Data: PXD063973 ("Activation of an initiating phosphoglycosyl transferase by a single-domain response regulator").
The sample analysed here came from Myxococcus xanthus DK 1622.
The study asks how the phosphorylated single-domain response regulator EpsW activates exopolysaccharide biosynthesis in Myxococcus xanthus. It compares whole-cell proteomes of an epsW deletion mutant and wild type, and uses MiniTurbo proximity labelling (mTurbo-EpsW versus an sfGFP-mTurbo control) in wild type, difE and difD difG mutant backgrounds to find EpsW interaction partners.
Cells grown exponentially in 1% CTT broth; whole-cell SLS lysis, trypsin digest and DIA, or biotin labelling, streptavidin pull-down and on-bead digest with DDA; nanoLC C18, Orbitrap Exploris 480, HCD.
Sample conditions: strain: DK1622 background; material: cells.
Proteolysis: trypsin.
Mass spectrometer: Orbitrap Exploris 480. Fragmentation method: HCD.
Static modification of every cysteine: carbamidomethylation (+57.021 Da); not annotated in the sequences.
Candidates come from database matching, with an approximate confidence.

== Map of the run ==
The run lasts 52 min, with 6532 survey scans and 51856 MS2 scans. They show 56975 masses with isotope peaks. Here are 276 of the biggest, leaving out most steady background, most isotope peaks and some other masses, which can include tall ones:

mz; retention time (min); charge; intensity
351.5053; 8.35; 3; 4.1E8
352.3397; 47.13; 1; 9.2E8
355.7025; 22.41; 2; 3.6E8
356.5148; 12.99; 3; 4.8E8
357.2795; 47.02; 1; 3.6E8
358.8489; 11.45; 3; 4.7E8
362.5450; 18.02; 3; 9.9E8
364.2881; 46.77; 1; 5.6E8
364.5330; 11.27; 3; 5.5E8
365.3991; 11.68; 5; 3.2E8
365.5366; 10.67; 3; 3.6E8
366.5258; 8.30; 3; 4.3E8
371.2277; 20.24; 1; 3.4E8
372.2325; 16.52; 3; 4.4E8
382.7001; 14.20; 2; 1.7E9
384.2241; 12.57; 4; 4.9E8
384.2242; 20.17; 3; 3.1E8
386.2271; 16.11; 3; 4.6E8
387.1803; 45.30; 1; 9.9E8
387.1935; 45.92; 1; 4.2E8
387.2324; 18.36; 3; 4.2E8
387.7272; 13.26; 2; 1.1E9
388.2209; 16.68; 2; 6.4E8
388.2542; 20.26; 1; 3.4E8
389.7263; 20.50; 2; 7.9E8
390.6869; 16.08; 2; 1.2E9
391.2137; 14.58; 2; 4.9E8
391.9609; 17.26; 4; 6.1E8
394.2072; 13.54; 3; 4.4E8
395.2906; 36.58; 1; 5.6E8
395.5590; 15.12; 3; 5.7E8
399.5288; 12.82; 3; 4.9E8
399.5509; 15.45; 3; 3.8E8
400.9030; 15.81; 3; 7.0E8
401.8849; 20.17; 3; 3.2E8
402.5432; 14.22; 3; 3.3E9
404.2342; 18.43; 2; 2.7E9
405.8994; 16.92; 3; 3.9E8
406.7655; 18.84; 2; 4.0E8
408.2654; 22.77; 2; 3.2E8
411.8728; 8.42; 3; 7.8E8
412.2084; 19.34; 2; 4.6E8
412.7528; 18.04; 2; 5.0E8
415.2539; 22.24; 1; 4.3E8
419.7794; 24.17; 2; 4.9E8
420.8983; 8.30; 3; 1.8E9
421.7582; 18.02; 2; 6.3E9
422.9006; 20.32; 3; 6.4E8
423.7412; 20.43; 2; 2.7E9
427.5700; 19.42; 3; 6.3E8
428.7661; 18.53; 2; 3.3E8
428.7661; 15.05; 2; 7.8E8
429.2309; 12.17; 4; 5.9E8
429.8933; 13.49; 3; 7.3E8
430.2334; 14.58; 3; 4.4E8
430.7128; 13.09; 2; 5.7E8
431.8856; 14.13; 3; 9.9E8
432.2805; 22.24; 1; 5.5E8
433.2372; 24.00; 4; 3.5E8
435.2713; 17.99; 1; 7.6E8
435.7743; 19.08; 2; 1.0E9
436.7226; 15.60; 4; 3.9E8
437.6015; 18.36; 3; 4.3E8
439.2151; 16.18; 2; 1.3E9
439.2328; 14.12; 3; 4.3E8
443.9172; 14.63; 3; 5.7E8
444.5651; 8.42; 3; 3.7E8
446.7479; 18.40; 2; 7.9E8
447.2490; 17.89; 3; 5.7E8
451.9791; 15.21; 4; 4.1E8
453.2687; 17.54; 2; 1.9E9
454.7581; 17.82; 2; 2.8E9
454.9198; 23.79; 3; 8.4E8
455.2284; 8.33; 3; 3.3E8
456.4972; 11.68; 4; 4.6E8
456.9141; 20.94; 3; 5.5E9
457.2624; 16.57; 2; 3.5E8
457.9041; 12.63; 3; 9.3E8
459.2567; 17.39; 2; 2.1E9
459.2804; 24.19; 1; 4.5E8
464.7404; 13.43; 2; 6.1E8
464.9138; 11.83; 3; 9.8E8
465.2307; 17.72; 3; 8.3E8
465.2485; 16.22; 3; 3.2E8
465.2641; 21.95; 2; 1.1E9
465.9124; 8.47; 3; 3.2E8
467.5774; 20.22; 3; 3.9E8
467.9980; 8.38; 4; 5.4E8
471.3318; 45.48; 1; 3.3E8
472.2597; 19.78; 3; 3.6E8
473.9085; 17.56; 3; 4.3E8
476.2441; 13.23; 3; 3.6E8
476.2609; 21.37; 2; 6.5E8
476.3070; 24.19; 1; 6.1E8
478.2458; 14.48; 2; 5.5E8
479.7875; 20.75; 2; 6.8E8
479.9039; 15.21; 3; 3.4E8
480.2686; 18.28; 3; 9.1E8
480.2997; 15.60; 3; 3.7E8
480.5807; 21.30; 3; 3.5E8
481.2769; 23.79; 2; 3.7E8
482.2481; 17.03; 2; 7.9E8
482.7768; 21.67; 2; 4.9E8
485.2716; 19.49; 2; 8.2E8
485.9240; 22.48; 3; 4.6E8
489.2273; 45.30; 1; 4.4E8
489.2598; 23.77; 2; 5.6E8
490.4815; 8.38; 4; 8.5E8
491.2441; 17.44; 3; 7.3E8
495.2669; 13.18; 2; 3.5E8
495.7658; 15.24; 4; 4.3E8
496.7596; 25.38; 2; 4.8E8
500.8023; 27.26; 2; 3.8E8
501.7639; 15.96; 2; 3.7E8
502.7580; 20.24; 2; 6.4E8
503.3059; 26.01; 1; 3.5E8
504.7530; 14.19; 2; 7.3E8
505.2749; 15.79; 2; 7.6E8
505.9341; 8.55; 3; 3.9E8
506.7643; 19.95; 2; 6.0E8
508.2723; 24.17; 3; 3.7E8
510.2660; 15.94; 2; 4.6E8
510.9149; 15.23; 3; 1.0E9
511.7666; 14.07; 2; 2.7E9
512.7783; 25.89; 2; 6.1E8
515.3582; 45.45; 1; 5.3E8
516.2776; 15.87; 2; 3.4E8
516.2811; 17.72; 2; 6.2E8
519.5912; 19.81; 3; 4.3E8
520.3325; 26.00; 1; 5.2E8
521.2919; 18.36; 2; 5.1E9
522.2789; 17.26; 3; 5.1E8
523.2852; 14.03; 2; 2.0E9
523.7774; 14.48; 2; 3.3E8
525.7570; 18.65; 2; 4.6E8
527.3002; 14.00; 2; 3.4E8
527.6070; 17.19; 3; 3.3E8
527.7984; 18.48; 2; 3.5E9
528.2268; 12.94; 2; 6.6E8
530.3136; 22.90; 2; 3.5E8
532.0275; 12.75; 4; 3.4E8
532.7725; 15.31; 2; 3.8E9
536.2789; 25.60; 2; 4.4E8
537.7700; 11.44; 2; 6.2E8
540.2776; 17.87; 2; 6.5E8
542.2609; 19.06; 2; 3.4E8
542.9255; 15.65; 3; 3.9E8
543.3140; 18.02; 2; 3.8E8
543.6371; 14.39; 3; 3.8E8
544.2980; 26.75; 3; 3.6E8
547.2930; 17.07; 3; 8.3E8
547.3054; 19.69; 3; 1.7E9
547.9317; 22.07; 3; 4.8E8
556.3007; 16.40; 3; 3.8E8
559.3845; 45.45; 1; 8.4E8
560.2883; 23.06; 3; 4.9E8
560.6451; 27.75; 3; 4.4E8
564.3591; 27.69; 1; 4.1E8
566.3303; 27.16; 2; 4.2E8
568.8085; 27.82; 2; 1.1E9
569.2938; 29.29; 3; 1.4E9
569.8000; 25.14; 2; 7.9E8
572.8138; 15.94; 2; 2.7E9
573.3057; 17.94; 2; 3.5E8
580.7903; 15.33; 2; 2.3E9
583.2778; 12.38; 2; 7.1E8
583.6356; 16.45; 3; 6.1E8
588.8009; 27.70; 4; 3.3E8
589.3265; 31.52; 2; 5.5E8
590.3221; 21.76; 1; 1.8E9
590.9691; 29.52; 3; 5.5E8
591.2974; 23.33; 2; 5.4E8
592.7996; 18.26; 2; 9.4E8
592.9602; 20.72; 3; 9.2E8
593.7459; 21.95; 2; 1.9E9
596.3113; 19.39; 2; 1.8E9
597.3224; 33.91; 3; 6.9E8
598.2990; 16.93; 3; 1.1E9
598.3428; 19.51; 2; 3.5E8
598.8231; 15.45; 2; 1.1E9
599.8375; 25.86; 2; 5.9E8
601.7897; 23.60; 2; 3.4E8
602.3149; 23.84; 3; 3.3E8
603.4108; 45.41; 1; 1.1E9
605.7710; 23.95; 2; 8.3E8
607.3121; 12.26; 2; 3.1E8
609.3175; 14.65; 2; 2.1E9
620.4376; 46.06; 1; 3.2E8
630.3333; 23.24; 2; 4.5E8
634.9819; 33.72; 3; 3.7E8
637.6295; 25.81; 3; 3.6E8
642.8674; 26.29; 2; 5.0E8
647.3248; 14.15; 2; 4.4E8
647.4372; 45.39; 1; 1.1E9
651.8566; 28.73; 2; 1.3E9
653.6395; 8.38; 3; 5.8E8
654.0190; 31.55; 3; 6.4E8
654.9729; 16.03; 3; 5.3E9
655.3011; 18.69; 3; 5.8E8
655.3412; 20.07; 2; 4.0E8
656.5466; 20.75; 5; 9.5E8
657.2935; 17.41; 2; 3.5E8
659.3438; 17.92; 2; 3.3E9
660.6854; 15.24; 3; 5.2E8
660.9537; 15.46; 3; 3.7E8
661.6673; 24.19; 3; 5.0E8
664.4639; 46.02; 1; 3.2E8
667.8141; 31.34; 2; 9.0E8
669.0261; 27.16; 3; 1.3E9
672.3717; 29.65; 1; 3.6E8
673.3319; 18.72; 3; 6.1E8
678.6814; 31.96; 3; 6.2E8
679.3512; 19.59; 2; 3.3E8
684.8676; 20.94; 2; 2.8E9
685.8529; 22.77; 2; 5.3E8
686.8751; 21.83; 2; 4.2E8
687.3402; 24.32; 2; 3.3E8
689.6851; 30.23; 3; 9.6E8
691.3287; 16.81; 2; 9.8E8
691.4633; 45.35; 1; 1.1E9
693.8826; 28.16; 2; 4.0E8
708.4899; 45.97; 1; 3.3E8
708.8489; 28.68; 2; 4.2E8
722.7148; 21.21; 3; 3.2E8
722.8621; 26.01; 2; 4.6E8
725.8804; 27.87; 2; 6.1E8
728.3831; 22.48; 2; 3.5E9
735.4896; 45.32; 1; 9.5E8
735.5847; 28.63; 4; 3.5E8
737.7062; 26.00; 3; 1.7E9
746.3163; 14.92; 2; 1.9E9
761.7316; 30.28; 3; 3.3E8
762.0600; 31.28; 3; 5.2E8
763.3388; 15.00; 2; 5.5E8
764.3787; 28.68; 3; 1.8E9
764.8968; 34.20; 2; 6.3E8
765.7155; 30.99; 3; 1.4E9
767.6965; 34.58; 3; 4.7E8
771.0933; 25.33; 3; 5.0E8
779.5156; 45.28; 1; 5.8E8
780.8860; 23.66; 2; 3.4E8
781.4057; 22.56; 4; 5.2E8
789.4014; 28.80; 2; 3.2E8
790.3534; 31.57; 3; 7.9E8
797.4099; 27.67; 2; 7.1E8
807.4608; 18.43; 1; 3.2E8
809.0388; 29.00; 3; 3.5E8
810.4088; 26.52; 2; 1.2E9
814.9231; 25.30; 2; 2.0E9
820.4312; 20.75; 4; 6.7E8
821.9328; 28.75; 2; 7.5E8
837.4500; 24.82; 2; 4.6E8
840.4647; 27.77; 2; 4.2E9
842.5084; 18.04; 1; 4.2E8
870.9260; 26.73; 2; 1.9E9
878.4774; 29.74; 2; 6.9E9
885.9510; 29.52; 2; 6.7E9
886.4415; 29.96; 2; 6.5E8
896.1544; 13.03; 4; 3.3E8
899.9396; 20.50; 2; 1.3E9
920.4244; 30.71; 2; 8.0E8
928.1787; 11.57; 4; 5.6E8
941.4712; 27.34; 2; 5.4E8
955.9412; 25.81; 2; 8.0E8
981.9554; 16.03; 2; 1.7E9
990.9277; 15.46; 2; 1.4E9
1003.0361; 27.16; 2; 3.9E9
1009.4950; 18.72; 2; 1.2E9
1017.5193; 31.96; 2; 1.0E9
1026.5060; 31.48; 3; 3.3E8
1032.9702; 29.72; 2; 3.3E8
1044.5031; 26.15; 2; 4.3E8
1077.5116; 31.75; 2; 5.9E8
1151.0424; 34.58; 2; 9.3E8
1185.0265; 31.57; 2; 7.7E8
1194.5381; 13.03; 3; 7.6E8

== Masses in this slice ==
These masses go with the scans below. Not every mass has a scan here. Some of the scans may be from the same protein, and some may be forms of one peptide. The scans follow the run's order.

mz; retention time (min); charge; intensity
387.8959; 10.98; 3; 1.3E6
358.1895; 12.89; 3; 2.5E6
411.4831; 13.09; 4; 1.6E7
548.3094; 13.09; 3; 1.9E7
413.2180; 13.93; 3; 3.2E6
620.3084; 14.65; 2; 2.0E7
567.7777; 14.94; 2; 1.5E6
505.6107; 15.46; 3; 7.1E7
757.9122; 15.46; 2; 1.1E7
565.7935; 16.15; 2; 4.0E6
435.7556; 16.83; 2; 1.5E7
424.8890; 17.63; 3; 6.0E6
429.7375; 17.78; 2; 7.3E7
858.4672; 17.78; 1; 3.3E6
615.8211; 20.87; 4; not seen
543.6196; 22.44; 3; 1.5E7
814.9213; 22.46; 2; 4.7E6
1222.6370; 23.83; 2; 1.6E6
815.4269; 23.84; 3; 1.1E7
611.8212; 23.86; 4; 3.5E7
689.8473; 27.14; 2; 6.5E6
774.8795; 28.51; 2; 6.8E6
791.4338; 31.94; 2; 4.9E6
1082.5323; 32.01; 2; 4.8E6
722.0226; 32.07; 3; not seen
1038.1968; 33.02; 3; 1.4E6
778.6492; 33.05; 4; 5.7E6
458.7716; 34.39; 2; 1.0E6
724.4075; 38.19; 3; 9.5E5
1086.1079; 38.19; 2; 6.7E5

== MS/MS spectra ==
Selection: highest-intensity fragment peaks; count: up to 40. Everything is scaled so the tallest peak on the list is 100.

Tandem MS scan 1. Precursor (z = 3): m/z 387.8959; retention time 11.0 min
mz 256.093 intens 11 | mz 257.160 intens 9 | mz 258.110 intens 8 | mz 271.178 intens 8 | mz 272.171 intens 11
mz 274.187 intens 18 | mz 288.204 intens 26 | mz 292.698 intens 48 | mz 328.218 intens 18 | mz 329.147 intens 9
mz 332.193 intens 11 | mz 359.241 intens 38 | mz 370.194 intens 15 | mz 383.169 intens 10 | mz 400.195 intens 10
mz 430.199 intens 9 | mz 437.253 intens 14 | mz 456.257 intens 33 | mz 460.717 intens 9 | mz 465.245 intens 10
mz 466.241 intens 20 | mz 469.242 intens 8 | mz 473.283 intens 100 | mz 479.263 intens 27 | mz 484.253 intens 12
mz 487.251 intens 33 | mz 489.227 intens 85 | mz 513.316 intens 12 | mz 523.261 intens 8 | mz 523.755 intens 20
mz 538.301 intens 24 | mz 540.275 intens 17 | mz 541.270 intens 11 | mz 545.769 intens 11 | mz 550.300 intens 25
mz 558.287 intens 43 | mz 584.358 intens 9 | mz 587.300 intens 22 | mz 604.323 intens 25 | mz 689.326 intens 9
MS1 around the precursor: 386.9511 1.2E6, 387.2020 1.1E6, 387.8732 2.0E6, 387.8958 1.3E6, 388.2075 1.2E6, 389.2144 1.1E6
Plausible peptides:
1. RKVEVAFGQK (90%)
Protein: DUF3108 domain-containing protein (MXAN_2637, Q1D917)
What each peak is:
257.160	b4^2+
332.193	y3
479.263	y4
513.316	b4
550.300	y5
Probably co-isolated: KTQEAMNAIR (3+), giving y2 288.204, y3 359.241, y4 473.283, b4 487.251, b5 558.287, y5 604.323, b6 689.326

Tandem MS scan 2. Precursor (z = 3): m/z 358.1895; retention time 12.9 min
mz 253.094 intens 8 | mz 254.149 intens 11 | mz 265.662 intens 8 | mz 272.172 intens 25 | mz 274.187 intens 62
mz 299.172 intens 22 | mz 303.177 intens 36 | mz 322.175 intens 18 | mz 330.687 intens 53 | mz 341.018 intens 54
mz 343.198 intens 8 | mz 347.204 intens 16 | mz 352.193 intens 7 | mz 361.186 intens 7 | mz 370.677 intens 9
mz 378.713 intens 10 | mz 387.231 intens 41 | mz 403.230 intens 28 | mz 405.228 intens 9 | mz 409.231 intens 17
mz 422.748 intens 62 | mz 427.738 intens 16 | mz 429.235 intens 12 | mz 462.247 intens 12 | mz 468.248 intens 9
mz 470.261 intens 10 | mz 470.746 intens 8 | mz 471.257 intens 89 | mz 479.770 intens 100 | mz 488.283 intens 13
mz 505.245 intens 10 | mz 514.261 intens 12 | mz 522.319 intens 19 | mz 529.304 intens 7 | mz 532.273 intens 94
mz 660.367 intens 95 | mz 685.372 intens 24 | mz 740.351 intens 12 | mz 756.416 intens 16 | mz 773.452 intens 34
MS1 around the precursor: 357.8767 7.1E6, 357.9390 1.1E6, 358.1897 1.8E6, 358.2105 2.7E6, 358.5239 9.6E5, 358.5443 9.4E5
Plausible peptides:
1. GSATAYLHPR (90%)
Protein: DUF3108 domain-containing protein (MXAN_2637, Q1D917)
What each peak is:
272.172	y2
343.198	y5^2+
378.713	y6^2+
409.231	y3
429.235	y7^2+
522.319	y4
685.372	y5
756.416	y6
Probably co-isolated: LNALKEEVR (3+), giving y2 274.187, b3 299.172, y3 403.230, y4 532.273, y5 660.367, y6 773.452

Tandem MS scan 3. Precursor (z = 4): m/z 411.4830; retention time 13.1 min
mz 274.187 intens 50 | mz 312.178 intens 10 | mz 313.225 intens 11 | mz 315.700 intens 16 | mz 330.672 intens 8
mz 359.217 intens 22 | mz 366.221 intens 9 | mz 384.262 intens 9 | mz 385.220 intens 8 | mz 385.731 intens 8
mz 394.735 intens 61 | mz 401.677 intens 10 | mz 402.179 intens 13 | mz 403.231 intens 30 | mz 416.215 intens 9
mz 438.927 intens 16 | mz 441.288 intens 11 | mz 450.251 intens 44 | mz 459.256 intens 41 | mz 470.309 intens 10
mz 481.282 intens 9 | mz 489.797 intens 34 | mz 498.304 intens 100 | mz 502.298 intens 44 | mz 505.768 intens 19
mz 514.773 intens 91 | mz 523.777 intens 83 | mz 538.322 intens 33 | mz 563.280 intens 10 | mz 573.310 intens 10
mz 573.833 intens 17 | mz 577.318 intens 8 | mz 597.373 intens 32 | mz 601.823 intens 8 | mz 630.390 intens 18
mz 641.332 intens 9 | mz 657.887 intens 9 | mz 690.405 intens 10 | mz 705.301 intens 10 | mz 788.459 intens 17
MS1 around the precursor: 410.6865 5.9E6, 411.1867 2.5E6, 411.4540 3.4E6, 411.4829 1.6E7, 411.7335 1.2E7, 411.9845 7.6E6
Plausible peptides:
1. KALAGGVEEGTKVEVR (99%)
Protein: Asparagine--tRNA ligase (asnS, Q1DA04)
What each peak is:
274.187	y2
313.225	b3
315.700	y5^2+
366.221	y6^2+
384.262	b4
385.220	y3-H2O
385.731	y7-H2O^2+
394.735	y7^2+
403.231	y3
416.215	internal EGTK
450.251	y8-H2O^2+
459.256	y8^2+
470.309	a6
481.282	b6-NH3
498.304	b6
502.298	y4
514.773	y9-H2O^2+
523.777	y9^2+
573.310	y10^2+
597.373	b7
601.823	y11^2+
630.390	y5
788.459	y7

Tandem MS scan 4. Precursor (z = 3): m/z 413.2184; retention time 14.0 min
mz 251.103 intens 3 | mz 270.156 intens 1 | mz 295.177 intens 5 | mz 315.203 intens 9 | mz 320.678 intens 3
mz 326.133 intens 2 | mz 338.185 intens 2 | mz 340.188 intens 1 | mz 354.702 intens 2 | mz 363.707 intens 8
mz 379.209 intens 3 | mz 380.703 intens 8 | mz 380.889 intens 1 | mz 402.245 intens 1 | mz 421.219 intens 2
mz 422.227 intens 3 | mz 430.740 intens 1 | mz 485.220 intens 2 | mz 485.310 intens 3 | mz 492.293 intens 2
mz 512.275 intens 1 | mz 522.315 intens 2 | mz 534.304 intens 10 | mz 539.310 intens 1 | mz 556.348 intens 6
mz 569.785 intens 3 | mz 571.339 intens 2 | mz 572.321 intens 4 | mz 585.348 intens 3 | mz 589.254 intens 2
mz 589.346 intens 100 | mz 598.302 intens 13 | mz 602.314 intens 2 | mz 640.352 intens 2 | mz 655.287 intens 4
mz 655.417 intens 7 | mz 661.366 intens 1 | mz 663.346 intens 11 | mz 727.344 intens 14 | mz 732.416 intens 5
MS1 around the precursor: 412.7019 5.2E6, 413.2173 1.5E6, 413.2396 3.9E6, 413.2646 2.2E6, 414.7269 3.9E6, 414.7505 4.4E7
Plausible peptides:
1. VDYQFGQRPK (80%)
Protein: DUF3108 domain-containing protein (MXAN_2637, Q1D917), if the peptide is right
What each peak is:
422.227	y7-NH3^2+
430.740	y7^2+
512.275	y8^2+
569.785	y9^2+
585.348	y5
732.416	y6

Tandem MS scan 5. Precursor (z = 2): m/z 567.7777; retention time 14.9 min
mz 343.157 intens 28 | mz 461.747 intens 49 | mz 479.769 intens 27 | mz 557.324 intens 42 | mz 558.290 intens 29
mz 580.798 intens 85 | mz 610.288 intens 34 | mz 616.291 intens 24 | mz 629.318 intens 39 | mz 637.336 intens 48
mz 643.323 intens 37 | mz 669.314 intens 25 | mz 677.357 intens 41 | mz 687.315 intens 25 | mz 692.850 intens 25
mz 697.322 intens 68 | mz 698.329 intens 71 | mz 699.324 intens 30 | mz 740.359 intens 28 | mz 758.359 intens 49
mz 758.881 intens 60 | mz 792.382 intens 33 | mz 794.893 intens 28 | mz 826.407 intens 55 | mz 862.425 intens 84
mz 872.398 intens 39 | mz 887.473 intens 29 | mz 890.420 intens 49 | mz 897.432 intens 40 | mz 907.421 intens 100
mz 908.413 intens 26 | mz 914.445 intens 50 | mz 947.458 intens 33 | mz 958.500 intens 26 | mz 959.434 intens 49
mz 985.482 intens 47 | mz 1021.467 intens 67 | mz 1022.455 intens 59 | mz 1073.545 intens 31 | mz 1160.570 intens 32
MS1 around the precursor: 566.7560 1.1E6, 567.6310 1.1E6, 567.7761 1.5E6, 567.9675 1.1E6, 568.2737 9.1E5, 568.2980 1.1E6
Plausible peptides:
1. LNDDGKTVAAM (45%)
2. INDDGKTVAAM (45%)
Protein: Asparagine--tRNA ligase (asnS, Q1DA04)
What each peak is (best match):
343.157	b3
677.357	y7
792.382	y8
914.445	b9
985.482	b10

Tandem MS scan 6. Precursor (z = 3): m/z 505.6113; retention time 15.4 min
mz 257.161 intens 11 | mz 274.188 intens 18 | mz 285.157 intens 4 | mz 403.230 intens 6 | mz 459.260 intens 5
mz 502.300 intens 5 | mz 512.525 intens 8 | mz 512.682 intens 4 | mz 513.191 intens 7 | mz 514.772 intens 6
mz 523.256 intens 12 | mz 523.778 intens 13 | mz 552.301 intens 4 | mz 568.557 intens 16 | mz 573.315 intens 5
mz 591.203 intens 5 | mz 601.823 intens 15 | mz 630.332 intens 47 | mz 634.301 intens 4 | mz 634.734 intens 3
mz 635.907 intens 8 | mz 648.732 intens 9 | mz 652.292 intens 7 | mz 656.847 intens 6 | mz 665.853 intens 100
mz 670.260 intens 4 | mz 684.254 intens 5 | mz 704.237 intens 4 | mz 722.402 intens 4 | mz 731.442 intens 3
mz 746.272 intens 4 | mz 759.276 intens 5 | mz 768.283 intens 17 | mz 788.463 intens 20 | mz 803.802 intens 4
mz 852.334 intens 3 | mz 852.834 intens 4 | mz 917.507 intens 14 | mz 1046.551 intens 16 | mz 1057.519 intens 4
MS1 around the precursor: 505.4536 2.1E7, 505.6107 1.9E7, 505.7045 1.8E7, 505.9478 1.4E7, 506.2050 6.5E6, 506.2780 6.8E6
Against scan 3, this peptide measures about 128.09 Da lighter. Shared peaks include scan 3's y2, y3, y4, y7, y8^2+, y9^2+, y10^2+ and y11^2+.
Plausible peptides:
1. ALAGGVEEGTKVEVR (99%)
Protein: Asparagine--tRNA ligase (asnS, Q1DA04)
What each peak is:
257.161	y2-NH3
274.188	y2
285.157	internal AGGV
403.230	y3
459.260	y8^2+
502.300	y4
514.772	y9-H2O^2+
523.778	y9^2+
573.315	y10^2+
601.823	y11^2+
630.332	y12^2+
656.847	y13-H2O^2+
665.853	y13^2+
722.402	y14^2+
731.442	y6
788.463	y7
917.507	y8
1046.551	y9

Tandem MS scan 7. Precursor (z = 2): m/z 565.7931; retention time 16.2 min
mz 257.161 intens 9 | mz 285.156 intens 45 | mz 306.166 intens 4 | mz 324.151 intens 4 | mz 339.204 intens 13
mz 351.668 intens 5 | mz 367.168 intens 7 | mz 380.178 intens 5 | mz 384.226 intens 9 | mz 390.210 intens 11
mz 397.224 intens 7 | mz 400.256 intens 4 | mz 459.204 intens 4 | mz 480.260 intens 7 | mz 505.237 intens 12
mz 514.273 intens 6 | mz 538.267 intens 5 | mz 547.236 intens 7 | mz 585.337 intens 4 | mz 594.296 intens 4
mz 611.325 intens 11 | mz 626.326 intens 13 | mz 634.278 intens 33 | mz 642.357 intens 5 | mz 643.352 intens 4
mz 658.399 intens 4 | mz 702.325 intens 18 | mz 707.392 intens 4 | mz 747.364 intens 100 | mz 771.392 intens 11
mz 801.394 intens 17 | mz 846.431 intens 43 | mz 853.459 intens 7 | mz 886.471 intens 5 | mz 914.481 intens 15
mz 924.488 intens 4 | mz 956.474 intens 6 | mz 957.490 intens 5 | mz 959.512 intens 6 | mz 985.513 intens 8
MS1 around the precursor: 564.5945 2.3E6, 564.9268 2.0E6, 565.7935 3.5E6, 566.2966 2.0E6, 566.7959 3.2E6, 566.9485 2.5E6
Plausible peptides:
1. GNLVLEDQSR (99%)
Protein: Uncharacterized protein (MXAN_1626, Q1DBU5)
What each peak is:
257.161	a3
285.156	b3
384.226	b4
390.210	y3
480.260	y8^2+
505.237	y4
634.278	y5
747.364	y6
846.431	y7
956.474	b9
959.512	y8

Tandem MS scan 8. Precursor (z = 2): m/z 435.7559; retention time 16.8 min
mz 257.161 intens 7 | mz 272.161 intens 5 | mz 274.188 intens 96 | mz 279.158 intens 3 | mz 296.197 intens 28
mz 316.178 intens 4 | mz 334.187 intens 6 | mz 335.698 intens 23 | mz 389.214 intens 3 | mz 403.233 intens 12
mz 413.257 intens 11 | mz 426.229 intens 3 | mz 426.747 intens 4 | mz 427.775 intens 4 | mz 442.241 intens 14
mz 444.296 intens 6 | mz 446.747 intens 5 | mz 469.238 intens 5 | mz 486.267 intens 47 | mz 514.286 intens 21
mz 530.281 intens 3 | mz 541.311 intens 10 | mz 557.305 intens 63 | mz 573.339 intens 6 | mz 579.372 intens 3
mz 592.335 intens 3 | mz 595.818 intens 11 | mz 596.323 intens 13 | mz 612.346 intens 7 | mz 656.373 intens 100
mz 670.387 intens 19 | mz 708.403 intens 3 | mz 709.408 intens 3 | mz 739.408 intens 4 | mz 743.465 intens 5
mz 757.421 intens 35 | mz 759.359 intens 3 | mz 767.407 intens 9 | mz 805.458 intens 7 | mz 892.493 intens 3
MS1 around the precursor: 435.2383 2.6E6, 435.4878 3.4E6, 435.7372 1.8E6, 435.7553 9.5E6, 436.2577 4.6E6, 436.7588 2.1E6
Plausible peptides:
1. LTVAPDVR (99%)
Protein: 3-oxoacid CoA-transferase family, subunit B (MXAN_3789, Q1D5V2)
What each peak is:
257.161	y2-NH3
272.161	internal TVA
274.188	y2
279.158	y5^2+
296.197	b3-H2O
389.214	y3
426.747	p-H2O^2+
469.238	y4-NH3
486.267	y4
557.305	y5
656.373	y6
739.408	y7-H2O
757.421	y7

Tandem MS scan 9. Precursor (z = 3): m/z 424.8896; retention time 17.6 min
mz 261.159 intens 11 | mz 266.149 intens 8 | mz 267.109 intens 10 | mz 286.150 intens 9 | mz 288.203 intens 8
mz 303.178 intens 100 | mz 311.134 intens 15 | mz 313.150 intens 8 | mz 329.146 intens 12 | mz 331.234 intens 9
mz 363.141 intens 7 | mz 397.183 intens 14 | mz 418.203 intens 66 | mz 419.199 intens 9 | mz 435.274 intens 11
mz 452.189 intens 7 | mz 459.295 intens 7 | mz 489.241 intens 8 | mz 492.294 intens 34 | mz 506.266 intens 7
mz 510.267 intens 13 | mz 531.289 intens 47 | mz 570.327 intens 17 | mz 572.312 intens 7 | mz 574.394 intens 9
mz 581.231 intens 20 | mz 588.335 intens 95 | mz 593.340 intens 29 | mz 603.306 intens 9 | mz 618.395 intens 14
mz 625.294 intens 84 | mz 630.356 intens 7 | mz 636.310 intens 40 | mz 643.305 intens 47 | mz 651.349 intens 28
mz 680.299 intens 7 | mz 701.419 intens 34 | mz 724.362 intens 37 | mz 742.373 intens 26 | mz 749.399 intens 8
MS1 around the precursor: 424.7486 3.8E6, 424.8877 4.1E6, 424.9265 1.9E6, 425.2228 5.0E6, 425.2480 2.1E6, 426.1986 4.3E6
Plausible peptides:
1. EERLDVLDQR (99%)
Protein: Asparagine--tRNA ligase (asnS, Q1DA04)
What each peak is:
266.149	y4^2+
286.150	y2-NH3
303.178	y2
313.150	b5-H2O^2+
397.183	b3-H2O
418.203	y3
510.267	b4-H2O
531.289	y4
572.312	y9^2+
625.294	b5-H2O
630.356	y5
643.305	b5
724.362	b6-H2O
742.373	b6

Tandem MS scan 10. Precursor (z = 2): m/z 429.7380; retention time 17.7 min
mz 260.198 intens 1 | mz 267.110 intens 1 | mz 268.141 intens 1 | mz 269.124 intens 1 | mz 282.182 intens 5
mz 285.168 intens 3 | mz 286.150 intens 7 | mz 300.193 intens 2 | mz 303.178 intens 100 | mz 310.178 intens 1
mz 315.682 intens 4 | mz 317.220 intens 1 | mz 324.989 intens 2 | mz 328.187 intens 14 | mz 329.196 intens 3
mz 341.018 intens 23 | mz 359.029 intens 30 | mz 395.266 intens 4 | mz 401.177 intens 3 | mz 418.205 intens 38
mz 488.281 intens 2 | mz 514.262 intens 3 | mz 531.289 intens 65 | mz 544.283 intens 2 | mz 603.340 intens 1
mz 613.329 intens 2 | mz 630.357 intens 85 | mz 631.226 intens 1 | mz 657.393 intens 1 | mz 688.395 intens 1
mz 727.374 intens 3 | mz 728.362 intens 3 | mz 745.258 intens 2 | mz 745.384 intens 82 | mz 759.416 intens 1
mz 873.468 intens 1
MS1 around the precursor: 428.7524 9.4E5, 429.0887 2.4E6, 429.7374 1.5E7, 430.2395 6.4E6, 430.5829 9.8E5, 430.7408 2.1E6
Compared with scan 9, this peptide measures about 414.19 Da lighter. Recurring here: that scan's y2, y3, y4 and y5. Moved by the same mass: scan 9's b6 to 328.187 (b3 here).
Plausible peptides:
1. LDVLDQR (98%)
Protein: Asparagine--tRNA ligase (asnS, Q1DA04)
What each peak is:
285.168	y2-H2O
286.150	y2-NH3
300.193	a3
303.178	y2
310.178	b3-H2O
315.682	y5^2+
328.187	b3
401.177	y3-NH3
418.205	y3
514.262	y4-NH3
531.289	y4
613.329	y5-NH3
630.357	y5
727.374	y6-H2O
728.362	y6-NH3
745.384	y6

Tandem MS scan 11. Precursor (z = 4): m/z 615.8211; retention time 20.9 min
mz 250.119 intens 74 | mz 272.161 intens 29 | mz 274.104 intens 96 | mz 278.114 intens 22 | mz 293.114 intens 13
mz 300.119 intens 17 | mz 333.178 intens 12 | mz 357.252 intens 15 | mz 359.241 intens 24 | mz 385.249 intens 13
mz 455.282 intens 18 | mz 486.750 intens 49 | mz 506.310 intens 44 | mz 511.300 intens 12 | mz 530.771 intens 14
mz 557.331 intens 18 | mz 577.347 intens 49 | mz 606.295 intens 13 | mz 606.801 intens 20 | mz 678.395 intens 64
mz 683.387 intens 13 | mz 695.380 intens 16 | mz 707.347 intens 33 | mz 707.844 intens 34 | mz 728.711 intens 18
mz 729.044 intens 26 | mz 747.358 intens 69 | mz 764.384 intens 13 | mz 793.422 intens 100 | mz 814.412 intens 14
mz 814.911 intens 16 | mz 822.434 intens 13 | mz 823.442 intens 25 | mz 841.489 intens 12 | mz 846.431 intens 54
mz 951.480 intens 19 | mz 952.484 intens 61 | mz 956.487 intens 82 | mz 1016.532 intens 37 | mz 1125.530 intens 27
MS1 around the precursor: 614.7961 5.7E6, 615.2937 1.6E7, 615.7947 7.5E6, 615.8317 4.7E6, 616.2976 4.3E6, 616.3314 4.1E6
Plausible peptides:
1. YLTEEHVGRPVVVM(ox)NYPEAIK (60%)
Protein: Asparagine--tRNA ligase (asnS, Q1DA04), if the peptide is right
What each peak is:
557.331	y5
728.711	y19^3+
729.044	y19^3+ iso1
952.484	b16^2+

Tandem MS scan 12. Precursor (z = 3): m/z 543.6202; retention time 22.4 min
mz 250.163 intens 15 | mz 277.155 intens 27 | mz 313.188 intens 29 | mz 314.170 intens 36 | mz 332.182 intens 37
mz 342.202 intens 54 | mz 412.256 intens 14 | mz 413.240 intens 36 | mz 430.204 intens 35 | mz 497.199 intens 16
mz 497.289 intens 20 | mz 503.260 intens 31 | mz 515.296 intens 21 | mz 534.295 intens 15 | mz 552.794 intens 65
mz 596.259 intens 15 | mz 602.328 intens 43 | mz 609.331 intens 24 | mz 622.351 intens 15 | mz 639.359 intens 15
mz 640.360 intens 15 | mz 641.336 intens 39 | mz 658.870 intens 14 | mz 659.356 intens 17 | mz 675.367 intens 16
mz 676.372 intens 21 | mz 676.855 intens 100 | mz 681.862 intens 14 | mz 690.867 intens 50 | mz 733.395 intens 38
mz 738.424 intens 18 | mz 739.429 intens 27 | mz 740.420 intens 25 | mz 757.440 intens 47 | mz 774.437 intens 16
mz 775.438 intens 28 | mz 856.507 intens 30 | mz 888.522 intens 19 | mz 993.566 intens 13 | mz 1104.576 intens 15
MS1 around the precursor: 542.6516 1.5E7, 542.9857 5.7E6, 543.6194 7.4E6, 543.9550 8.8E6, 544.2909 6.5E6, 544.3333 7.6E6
Plausible peptides:
1. YLTEEHVGRPVVVM (99%)
Protein: Asparagine--tRNA ligase (asnS, Q1DA04)
What each peak is:
277.155	b2
342.202	y6-NH3^2+
497.199	internal TEEH
497.289	y9^2+
641.336	b11^2+
676.855	y12^2+
681.862	b12-H2O^2+
690.867	b12^2+
733.395	y13^2+
757.440	y7
856.507	y8
993.566	y9

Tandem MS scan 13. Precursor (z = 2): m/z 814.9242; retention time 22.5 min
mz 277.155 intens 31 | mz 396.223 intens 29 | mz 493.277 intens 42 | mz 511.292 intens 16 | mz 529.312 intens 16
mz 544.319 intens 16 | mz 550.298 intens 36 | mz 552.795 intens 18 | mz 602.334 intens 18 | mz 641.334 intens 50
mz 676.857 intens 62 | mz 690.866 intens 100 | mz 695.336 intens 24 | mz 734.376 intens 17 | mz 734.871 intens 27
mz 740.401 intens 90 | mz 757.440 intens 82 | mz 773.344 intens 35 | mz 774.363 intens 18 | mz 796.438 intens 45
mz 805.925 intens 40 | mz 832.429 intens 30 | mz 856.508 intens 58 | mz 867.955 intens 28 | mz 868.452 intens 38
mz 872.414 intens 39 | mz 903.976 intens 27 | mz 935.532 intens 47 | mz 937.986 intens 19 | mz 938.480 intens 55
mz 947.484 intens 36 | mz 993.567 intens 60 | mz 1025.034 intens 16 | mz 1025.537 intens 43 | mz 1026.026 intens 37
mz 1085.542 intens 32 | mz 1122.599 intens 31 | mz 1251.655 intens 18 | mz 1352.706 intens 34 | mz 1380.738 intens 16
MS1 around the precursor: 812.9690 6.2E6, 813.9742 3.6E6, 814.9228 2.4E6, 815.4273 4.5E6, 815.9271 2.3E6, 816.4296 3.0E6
The same neutral mass as scan 12, at another charge and at about the same time. Recurring here: scan 12's b2, b11^2+, b12^2+, y7, y8, y9 and y12^2+.
Plausible peptides:
1. YLTEEHVGRPVVVM (99%)
Protein: Asparagine--tRNA ligase (asnS, Q1DA04)
What each peak is:
277.155	b2
544.319	y5
552.795	y10-H2O^2+
641.334	b11^2+
676.857	y12^2+
690.866	b12^2+
740.401	b13^2+
757.440	y7
773.344	b6
805.925	p-H2O^2+
856.508	y8
872.414	b7
993.567	y9
1085.542	b9
1122.599	y10
1251.655	y11
1352.706	y12
1380.738	b12

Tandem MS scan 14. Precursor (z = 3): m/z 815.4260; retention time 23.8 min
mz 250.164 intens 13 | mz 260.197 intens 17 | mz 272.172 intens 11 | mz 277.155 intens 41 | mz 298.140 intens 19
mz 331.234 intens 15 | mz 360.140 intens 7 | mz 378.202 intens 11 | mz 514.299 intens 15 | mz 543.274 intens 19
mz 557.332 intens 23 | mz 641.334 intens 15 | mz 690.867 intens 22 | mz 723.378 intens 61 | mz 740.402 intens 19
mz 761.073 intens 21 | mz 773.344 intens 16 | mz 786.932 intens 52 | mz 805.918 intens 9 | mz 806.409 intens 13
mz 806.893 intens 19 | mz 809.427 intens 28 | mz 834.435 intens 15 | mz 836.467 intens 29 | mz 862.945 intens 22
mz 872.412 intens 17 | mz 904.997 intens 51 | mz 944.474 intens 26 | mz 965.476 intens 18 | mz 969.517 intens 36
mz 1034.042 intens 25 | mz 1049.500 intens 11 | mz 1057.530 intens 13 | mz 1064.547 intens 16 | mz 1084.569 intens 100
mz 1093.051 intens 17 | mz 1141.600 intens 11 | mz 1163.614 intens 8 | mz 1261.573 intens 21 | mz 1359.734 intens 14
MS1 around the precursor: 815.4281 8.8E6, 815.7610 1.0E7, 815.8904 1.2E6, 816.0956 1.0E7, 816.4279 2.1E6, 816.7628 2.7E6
Against scan 12, this peptide measures about 815.42 Da heavier. Shared peaks include that scan's b2, b11^2+ and b12^2+. Moved by the same mass, divided by the ion's charge: scan 12's y9^2+ to 904.997 (y16^2+ here), y12^2+ to 1084.569 (y19^2+ here).
Plausible peptides:
1. YLTEEHVGRPVVVMNYPEAIK (99%)
Protein: Asparagine--tRNA ligase (asnS, Q1DA04)
What each peak is:
260.197	y2
277.155	b2
298.140	internal PEA
331.234	y3
360.140	internal TEE
378.202	b3
543.274	b9^2+
557.332	y5
641.334	b11^2+
690.867	b12^2+
723.378	y19^3+
740.402	b13^2+
761.073	y20^3+
773.344	b6
786.932	y14^2+
805.918	b14^2+
809.427	p-H2O^3+
834.435	y7
836.467	y15^2+
862.945	b15^2+
872.412	b7
904.997	y16^2+
944.474	b16^2+
965.476	y8
969.517	y17^2+
1034.042	y18^2+
1057.530	b18^2+
1064.547	y9
1084.569	y19^2+
1093.051	b19^2+
1163.614	y10
1359.734	y12

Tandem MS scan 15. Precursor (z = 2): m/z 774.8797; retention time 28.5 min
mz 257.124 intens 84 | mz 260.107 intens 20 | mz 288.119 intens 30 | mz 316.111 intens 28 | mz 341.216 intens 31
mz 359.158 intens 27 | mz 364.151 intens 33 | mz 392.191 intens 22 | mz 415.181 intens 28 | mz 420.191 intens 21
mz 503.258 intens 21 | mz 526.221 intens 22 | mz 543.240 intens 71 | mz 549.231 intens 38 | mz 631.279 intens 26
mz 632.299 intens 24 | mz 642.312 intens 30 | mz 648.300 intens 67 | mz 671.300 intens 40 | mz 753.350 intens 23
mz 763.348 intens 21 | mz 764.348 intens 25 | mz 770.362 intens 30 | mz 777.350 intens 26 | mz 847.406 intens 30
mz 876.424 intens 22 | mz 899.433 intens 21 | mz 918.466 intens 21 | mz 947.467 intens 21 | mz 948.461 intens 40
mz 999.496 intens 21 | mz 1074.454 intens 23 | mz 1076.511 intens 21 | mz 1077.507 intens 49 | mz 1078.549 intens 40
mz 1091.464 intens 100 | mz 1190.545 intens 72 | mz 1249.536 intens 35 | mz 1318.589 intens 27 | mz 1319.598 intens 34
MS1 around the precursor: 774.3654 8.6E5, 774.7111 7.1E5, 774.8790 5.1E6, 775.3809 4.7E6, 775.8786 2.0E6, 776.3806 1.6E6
Plausible peptides:
1. GQAYEVQADEVQVL (99%)
Protein: Asparagine--tRNA ligase (asnS, Q1DA04)
What each peak is:
257.124	b3
341.216	y3-H2O
364.151	internal AYE
392.191	a4
415.181	internal ADEV
420.191	b4
549.231	b5
631.279	b6-NH3
648.300	b6
847.406	b8
1091.464	b10
1190.545	b11
1318.589	b12
1319.598	b12 iso1

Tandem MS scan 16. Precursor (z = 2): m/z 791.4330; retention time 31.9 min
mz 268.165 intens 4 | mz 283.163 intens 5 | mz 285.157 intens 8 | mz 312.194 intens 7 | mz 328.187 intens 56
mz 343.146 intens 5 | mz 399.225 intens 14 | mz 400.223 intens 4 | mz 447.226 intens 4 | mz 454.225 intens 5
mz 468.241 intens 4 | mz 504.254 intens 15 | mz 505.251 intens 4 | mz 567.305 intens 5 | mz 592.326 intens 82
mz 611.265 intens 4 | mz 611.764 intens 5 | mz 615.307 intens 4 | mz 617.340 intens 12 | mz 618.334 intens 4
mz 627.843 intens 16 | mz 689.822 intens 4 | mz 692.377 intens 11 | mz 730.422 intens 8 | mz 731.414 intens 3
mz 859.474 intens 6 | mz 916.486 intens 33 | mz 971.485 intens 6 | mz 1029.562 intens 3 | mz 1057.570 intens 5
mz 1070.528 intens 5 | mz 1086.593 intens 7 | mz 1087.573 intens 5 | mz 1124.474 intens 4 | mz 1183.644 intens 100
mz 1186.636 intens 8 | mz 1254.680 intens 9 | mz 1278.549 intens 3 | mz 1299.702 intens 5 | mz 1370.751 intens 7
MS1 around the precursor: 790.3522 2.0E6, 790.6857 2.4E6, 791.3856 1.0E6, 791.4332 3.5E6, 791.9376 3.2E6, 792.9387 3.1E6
Plausible peptides:
1. DVLAPGIGEIIGGSQR (99%)
Protein: Asparagine--tRNA ligase (asnS, Q1DA04)
What each peak is:
268.165	internal PGI
328.187	b3
399.225	b4
504.254	y5
592.326	y12^2+
617.340	y6
627.843	y13^2+
730.422	y7
916.486	y9
1029.562	y10
1086.593	y11
1183.644	y12
1254.680	y13

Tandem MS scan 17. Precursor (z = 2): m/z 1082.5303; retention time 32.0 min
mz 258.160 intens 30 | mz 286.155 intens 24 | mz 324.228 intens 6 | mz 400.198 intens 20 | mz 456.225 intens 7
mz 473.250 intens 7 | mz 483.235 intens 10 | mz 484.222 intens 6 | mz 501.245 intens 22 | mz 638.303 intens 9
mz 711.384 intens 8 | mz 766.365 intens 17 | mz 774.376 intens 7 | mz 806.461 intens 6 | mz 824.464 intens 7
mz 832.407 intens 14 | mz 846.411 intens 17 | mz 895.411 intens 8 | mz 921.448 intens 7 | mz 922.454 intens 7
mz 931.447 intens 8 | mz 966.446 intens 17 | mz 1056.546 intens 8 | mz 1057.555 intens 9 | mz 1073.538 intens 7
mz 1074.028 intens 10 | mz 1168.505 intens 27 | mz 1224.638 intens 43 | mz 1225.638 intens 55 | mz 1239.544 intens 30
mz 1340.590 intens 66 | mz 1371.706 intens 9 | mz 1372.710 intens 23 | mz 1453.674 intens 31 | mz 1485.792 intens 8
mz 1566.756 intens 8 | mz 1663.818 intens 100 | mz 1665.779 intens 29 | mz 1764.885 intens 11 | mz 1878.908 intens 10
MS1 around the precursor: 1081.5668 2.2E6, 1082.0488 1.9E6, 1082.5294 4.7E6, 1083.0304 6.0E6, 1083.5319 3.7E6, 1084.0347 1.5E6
Plausible peptides:
1. WVNTPIITASDAEGAGQMFR (99%)
Protein: Asparagine--tRNA ligase (asnS, Q1DA04)
What each peak is:
258.160	a2
286.155	b2
324.228	internal PII
400.198	b3
473.250	a4
483.235	b4-H2O
484.222	b4-NH3
501.245	b4
638.303	y5
711.384	b6
766.365	y7
806.461	b7-H2O
824.464	b7
832.407	y16^2+
895.411	y8
931.447	y18-NH3^2+
966.446	y9
1168.505	y11
1239.544	y12
1340.590	y13
1453.674	y14
1566.756	y15
1663.818	y16
1878.908	y18

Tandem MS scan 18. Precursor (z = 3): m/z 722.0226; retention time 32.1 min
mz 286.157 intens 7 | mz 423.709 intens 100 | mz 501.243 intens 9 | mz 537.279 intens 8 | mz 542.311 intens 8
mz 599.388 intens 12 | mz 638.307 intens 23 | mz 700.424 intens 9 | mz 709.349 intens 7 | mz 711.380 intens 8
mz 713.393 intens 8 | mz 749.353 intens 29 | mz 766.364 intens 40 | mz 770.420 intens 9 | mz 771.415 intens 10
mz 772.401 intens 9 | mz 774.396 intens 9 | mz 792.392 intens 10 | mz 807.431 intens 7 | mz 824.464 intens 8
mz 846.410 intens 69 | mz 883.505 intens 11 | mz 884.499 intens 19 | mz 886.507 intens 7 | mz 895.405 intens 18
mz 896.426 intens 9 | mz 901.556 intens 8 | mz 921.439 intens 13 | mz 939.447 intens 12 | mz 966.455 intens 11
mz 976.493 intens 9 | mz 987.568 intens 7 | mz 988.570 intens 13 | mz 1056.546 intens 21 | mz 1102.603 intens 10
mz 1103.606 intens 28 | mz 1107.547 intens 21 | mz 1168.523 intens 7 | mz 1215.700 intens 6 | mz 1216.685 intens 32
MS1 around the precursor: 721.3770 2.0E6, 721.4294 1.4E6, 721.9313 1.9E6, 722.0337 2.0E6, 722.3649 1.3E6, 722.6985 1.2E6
The same neutral mass as scan 17, at another charge and at about the same time. Recurring here: scan 17's b4, b6, b7, y5, y7, y8, y9 and y11.
Plausible peptides:
1. WVNTPIITASDAEGAGQMFR (99%)
Protein: Asparagine--tRNA ligase (asnS, Q1DA04)
What each peak is:
286.157	b2
501.243	b4
638.307	y5
709.349	y6
711.380	b6
749.353	y7-NH3
766.364	y7
807.431	b7-NH3
824.464	b7
895.405	y8
966.455	y9
1168.523	y11

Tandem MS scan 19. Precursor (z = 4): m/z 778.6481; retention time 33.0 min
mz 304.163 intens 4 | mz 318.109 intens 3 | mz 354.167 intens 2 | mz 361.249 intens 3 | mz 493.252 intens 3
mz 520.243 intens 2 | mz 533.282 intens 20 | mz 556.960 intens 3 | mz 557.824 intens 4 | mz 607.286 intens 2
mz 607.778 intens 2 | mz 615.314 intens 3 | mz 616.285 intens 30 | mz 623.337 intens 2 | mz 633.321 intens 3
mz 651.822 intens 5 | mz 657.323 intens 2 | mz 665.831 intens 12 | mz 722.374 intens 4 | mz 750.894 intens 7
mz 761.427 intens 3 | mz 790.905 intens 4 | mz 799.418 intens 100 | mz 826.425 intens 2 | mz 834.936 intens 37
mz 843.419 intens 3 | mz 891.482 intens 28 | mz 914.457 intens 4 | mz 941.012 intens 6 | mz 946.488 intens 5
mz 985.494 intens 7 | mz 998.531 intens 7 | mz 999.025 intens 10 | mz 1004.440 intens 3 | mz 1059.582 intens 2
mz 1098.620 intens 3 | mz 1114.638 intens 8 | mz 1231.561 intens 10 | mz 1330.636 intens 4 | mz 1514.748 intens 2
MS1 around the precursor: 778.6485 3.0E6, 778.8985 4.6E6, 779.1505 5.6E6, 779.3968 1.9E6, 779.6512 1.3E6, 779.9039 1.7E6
Plausible peptides:
1. LNDDGKTVAAMDVLAPGIGEIIGGSQREER (45%)
2. INDDGKTVAAMDVLAPGIGEIIGGSQREER (45%)
Protein: Asparagine--tRNA ligase (asnS, Q1DA04)
What each peak is (best match):
304.163	y2
493.252	b10^2+
533.282	y15^3+
556.960	y16^3+
607.286	b12-H2O^2+
607.778	b12-NH3^2+
616.285	b12^2+
657.323	y12-NH3^2+
750.894	y14^2+
790.905	y15-NH3^2+
799.418	y15^2+
826.425	y16-NH3^2+
834.936	y16^2+
843.419	b8
891.482	y17^2+
914.457	b9
941.012	y18^2+
985.494	b10
998.531	y19^2+
999.025	y19^2+ iso1
1231.561	b12
1330.636	b13
1514.748	b15

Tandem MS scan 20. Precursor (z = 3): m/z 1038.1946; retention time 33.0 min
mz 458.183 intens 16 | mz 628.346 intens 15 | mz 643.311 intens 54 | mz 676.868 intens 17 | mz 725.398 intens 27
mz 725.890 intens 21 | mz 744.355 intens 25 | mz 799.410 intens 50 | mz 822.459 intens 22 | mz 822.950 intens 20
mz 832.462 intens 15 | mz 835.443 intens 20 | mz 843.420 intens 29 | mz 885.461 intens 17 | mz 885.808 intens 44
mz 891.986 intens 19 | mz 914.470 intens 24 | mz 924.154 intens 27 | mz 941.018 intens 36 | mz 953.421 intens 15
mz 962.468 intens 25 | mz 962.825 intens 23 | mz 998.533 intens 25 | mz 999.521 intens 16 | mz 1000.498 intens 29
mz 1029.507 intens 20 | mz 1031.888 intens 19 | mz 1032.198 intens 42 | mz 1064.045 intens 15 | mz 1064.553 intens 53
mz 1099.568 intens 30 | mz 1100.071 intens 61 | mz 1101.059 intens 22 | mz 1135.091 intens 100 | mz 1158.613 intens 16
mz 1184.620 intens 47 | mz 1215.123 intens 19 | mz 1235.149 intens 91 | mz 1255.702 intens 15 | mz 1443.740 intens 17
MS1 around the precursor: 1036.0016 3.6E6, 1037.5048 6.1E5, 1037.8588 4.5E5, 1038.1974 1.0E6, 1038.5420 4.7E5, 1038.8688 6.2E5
Plausible peptides:
1. LNDDGKTVAAMDVLAPGIGEIIGGSQREER picked at isotope +1 (45%)
2. INDDGKTVAAMDVLAPGIGEIIGGSQREER picked at isotope +1 (45%)
Protein: Asparagine--tRNA ligase (asnS, Q1DA04)
What each peak is (best match):
458.183	b4
643.311	b6
744.355	b7
799.410	y15^2+
843.420	b8
914.470	b9
941.018	y18^2+
998.533	y19^2+
1032.198	p-NH3^3+
1064.045	y20^2+
1064.553	y20^2+ iso1
1099.568	y21^2+
1100.071	y21^2+ iso1
1135.091	y22^2+
1184.620	y23^2+
1235.149	y24^2+
1443.740	b14

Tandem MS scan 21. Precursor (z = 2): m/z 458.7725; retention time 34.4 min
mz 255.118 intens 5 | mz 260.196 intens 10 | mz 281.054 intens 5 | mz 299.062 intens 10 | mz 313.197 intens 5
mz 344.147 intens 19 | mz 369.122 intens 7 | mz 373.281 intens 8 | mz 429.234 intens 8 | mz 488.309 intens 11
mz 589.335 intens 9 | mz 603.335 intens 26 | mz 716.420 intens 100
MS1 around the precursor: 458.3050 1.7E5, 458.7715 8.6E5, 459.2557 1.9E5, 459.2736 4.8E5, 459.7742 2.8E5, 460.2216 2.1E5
Plausible peptides:
1. SLLDDLLK (99%)
Protein: Uncharacterized protein (MXAN_1626, Q1DBU5)
What each peak is:
260.196	y2
344.147	internal LDD
373.281	y3
429.234	b4
488.309	y4
603.335	y5
716.420	y6

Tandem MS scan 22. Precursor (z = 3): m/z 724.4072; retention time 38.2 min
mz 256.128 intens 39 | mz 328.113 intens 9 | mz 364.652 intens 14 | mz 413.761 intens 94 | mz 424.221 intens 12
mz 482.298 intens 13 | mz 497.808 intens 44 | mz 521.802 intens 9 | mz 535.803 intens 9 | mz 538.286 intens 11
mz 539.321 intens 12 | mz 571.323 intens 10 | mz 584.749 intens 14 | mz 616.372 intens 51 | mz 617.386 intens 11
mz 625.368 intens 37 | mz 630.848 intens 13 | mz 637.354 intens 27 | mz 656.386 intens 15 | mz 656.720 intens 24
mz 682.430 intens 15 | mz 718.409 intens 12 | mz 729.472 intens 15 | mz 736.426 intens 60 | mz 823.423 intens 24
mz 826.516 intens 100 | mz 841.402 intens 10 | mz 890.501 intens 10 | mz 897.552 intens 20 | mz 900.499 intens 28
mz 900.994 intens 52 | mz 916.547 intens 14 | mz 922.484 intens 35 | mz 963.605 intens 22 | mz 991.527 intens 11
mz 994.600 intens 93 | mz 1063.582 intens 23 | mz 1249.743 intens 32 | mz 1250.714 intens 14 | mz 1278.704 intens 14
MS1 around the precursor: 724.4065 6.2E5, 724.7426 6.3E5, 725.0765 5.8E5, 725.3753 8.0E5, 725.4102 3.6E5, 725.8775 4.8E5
Plausible peptides:
1. DAPPLTEVVPGTPAPLSALVAR (90%)
Protein: Serine/threonine protein kinase (MXAN_2156, Q1DAE4)
What each peak is:
256.128	a3
413.761	y8^2+
424.221	internal PGTPA
482.298	internal PLSAL
497.808	y10^2+
538.286	internal PPLTE
539.321	y11-H2O^2+
616.372	y6
625.368	y13^2+
637.354	internal PPLTEV
718.409	p-H2O^3+
729.472	y7
823.423	b8
826.516	y8
897.552	y9
922.484	b9
994.600	y10
1249.743	y13

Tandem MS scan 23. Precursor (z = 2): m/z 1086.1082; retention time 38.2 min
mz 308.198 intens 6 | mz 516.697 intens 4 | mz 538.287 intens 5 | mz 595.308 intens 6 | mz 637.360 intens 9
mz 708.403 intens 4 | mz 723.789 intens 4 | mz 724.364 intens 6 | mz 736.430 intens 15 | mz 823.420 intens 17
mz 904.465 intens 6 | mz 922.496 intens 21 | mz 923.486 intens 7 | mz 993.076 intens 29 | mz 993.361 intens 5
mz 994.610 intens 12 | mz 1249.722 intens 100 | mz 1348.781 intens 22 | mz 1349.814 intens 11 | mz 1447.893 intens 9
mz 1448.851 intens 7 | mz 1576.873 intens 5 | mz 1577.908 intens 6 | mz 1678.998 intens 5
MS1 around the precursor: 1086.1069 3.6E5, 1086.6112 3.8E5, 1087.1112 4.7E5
Same neutral mass as scan 22, in a different charge state and at about the same time. Shared peaks include that scan's b8, b9, y10 and y13.
Plausible peptides:
1. DAPPLTEVVPGTPAPLSALVAR (90%)
Protein: Serine/threonine protein kinase (MXAN_2156, Q1DAE4)
What each peak is:
308.198	internal PPL
538.287	internal PPLTE
595.308	b6
637.360	internal PPLTEV
724.364	b7
823.420	b8
904.465	b9-H2O
922.496	b9
993.076	y20^2+
994.610	y10
1249.722	y13
1348.781	y14

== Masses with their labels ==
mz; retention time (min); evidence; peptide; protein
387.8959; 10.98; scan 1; RKVEVAFGQK; DUF3108 domain-containing protein (Q1D917)
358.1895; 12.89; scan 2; GSATAYLHPR; DUF3108 domain-containing protein (Q1D917)
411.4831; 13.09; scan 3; KALAGGVEEGTKVEVR; asnS
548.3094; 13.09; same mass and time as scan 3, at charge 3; KALAGGVEEGTKVEVR; asnS
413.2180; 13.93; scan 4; VDYQFGQRPK (uncertain); DUF3108 domain-containing protein (Q1D917), if the peptide is right
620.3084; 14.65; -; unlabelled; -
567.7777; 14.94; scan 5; LNDDGKTVAAM (I or L uncertain); asnS
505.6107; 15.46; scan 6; ALAGGVEEGTKVEVR; asnS
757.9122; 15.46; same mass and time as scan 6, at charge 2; ALAGGVEEGTKVEVR; asnS
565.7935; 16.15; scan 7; GNLVLEDQSR; Uncharacterized protein (Q1DBU5)
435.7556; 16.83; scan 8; LTVAPDVR; 3-oxoacid CoA-transferase family, subunit B (Q1D5V2)
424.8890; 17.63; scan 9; EERLDVLDQR; asnS
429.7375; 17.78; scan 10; LDVLDQR; asnS
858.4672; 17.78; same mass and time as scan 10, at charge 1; LDVLDQR; asnS
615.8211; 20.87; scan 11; YLTEEHVGRPVVVM(ox)NYPEAIK (uncertain); asnS, if the peptide is right
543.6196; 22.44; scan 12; YLTEEHVGRPVVVM; asnS
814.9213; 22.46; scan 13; YLTEEHVGRPVVVM; asnS
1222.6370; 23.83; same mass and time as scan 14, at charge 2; YLTEEHVGRPVVVMNYPEAIK; asnS
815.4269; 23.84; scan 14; YLTEEHVGRPVVVMNYPEAIK; asnS
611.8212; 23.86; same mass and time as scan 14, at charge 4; YLTEEHVGRPVVVMNYPEAIK; asnS
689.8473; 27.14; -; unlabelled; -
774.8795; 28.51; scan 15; GQAYEVQADEVQVL; asnS
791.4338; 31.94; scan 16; DVLAPGIGEIIGGSQR; asnS
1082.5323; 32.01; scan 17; WVNTPIITASDAEGAGQMFR; asnS
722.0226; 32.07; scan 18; WVNTPIITASDAEGAGQMFR; asnS
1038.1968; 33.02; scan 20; LNDDGKTVAAMDVLAPGIGEIIGGSQREER picked at isotope +1 (I or L uncertain); asnS
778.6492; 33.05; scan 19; LNDDGKTVAAMDVLAPGIGEIIGGSQREER (I or L uncertain); asnS
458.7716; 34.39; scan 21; SLLDDLLK; Uncharacterized protein (Q1DBU5)
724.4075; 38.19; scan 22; DAPPLTEVVPGTPAPLSALVAR; Serine/threonine protein kinase (Q1DAE4)
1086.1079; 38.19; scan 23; DAPPLTEVVPGTPAPLSALVAR; Serine/threonine protein kinase (Q1DAE4)

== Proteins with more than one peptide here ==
- Scans 1 and 2: 2 peptides of DUF3108 domain-containing protein (MXAN_2637, Q1D917). These scans cover residues 115-124 and 142-151 of its 298 residues. Scan 4 may belong here too.
- Scans 3, 5, 6, 9, 10, 12, 13, 14, 15, 16, 17, 18, 19 and 20: 11 peptides of Asparagine--tRNA ligase (asnS, Q1DA04). These scans cover residues 8-23, 87-100, 159-178, 344-364 and 370-406 of its 466 residues. Scan 11 may belong here too.
- Scans 7 and 21: 2 peptides of Uncharacterized protein (MXAN_1626, Q1DBU5). These scans cover residues 2-9 and 62-71 of its 203 residues.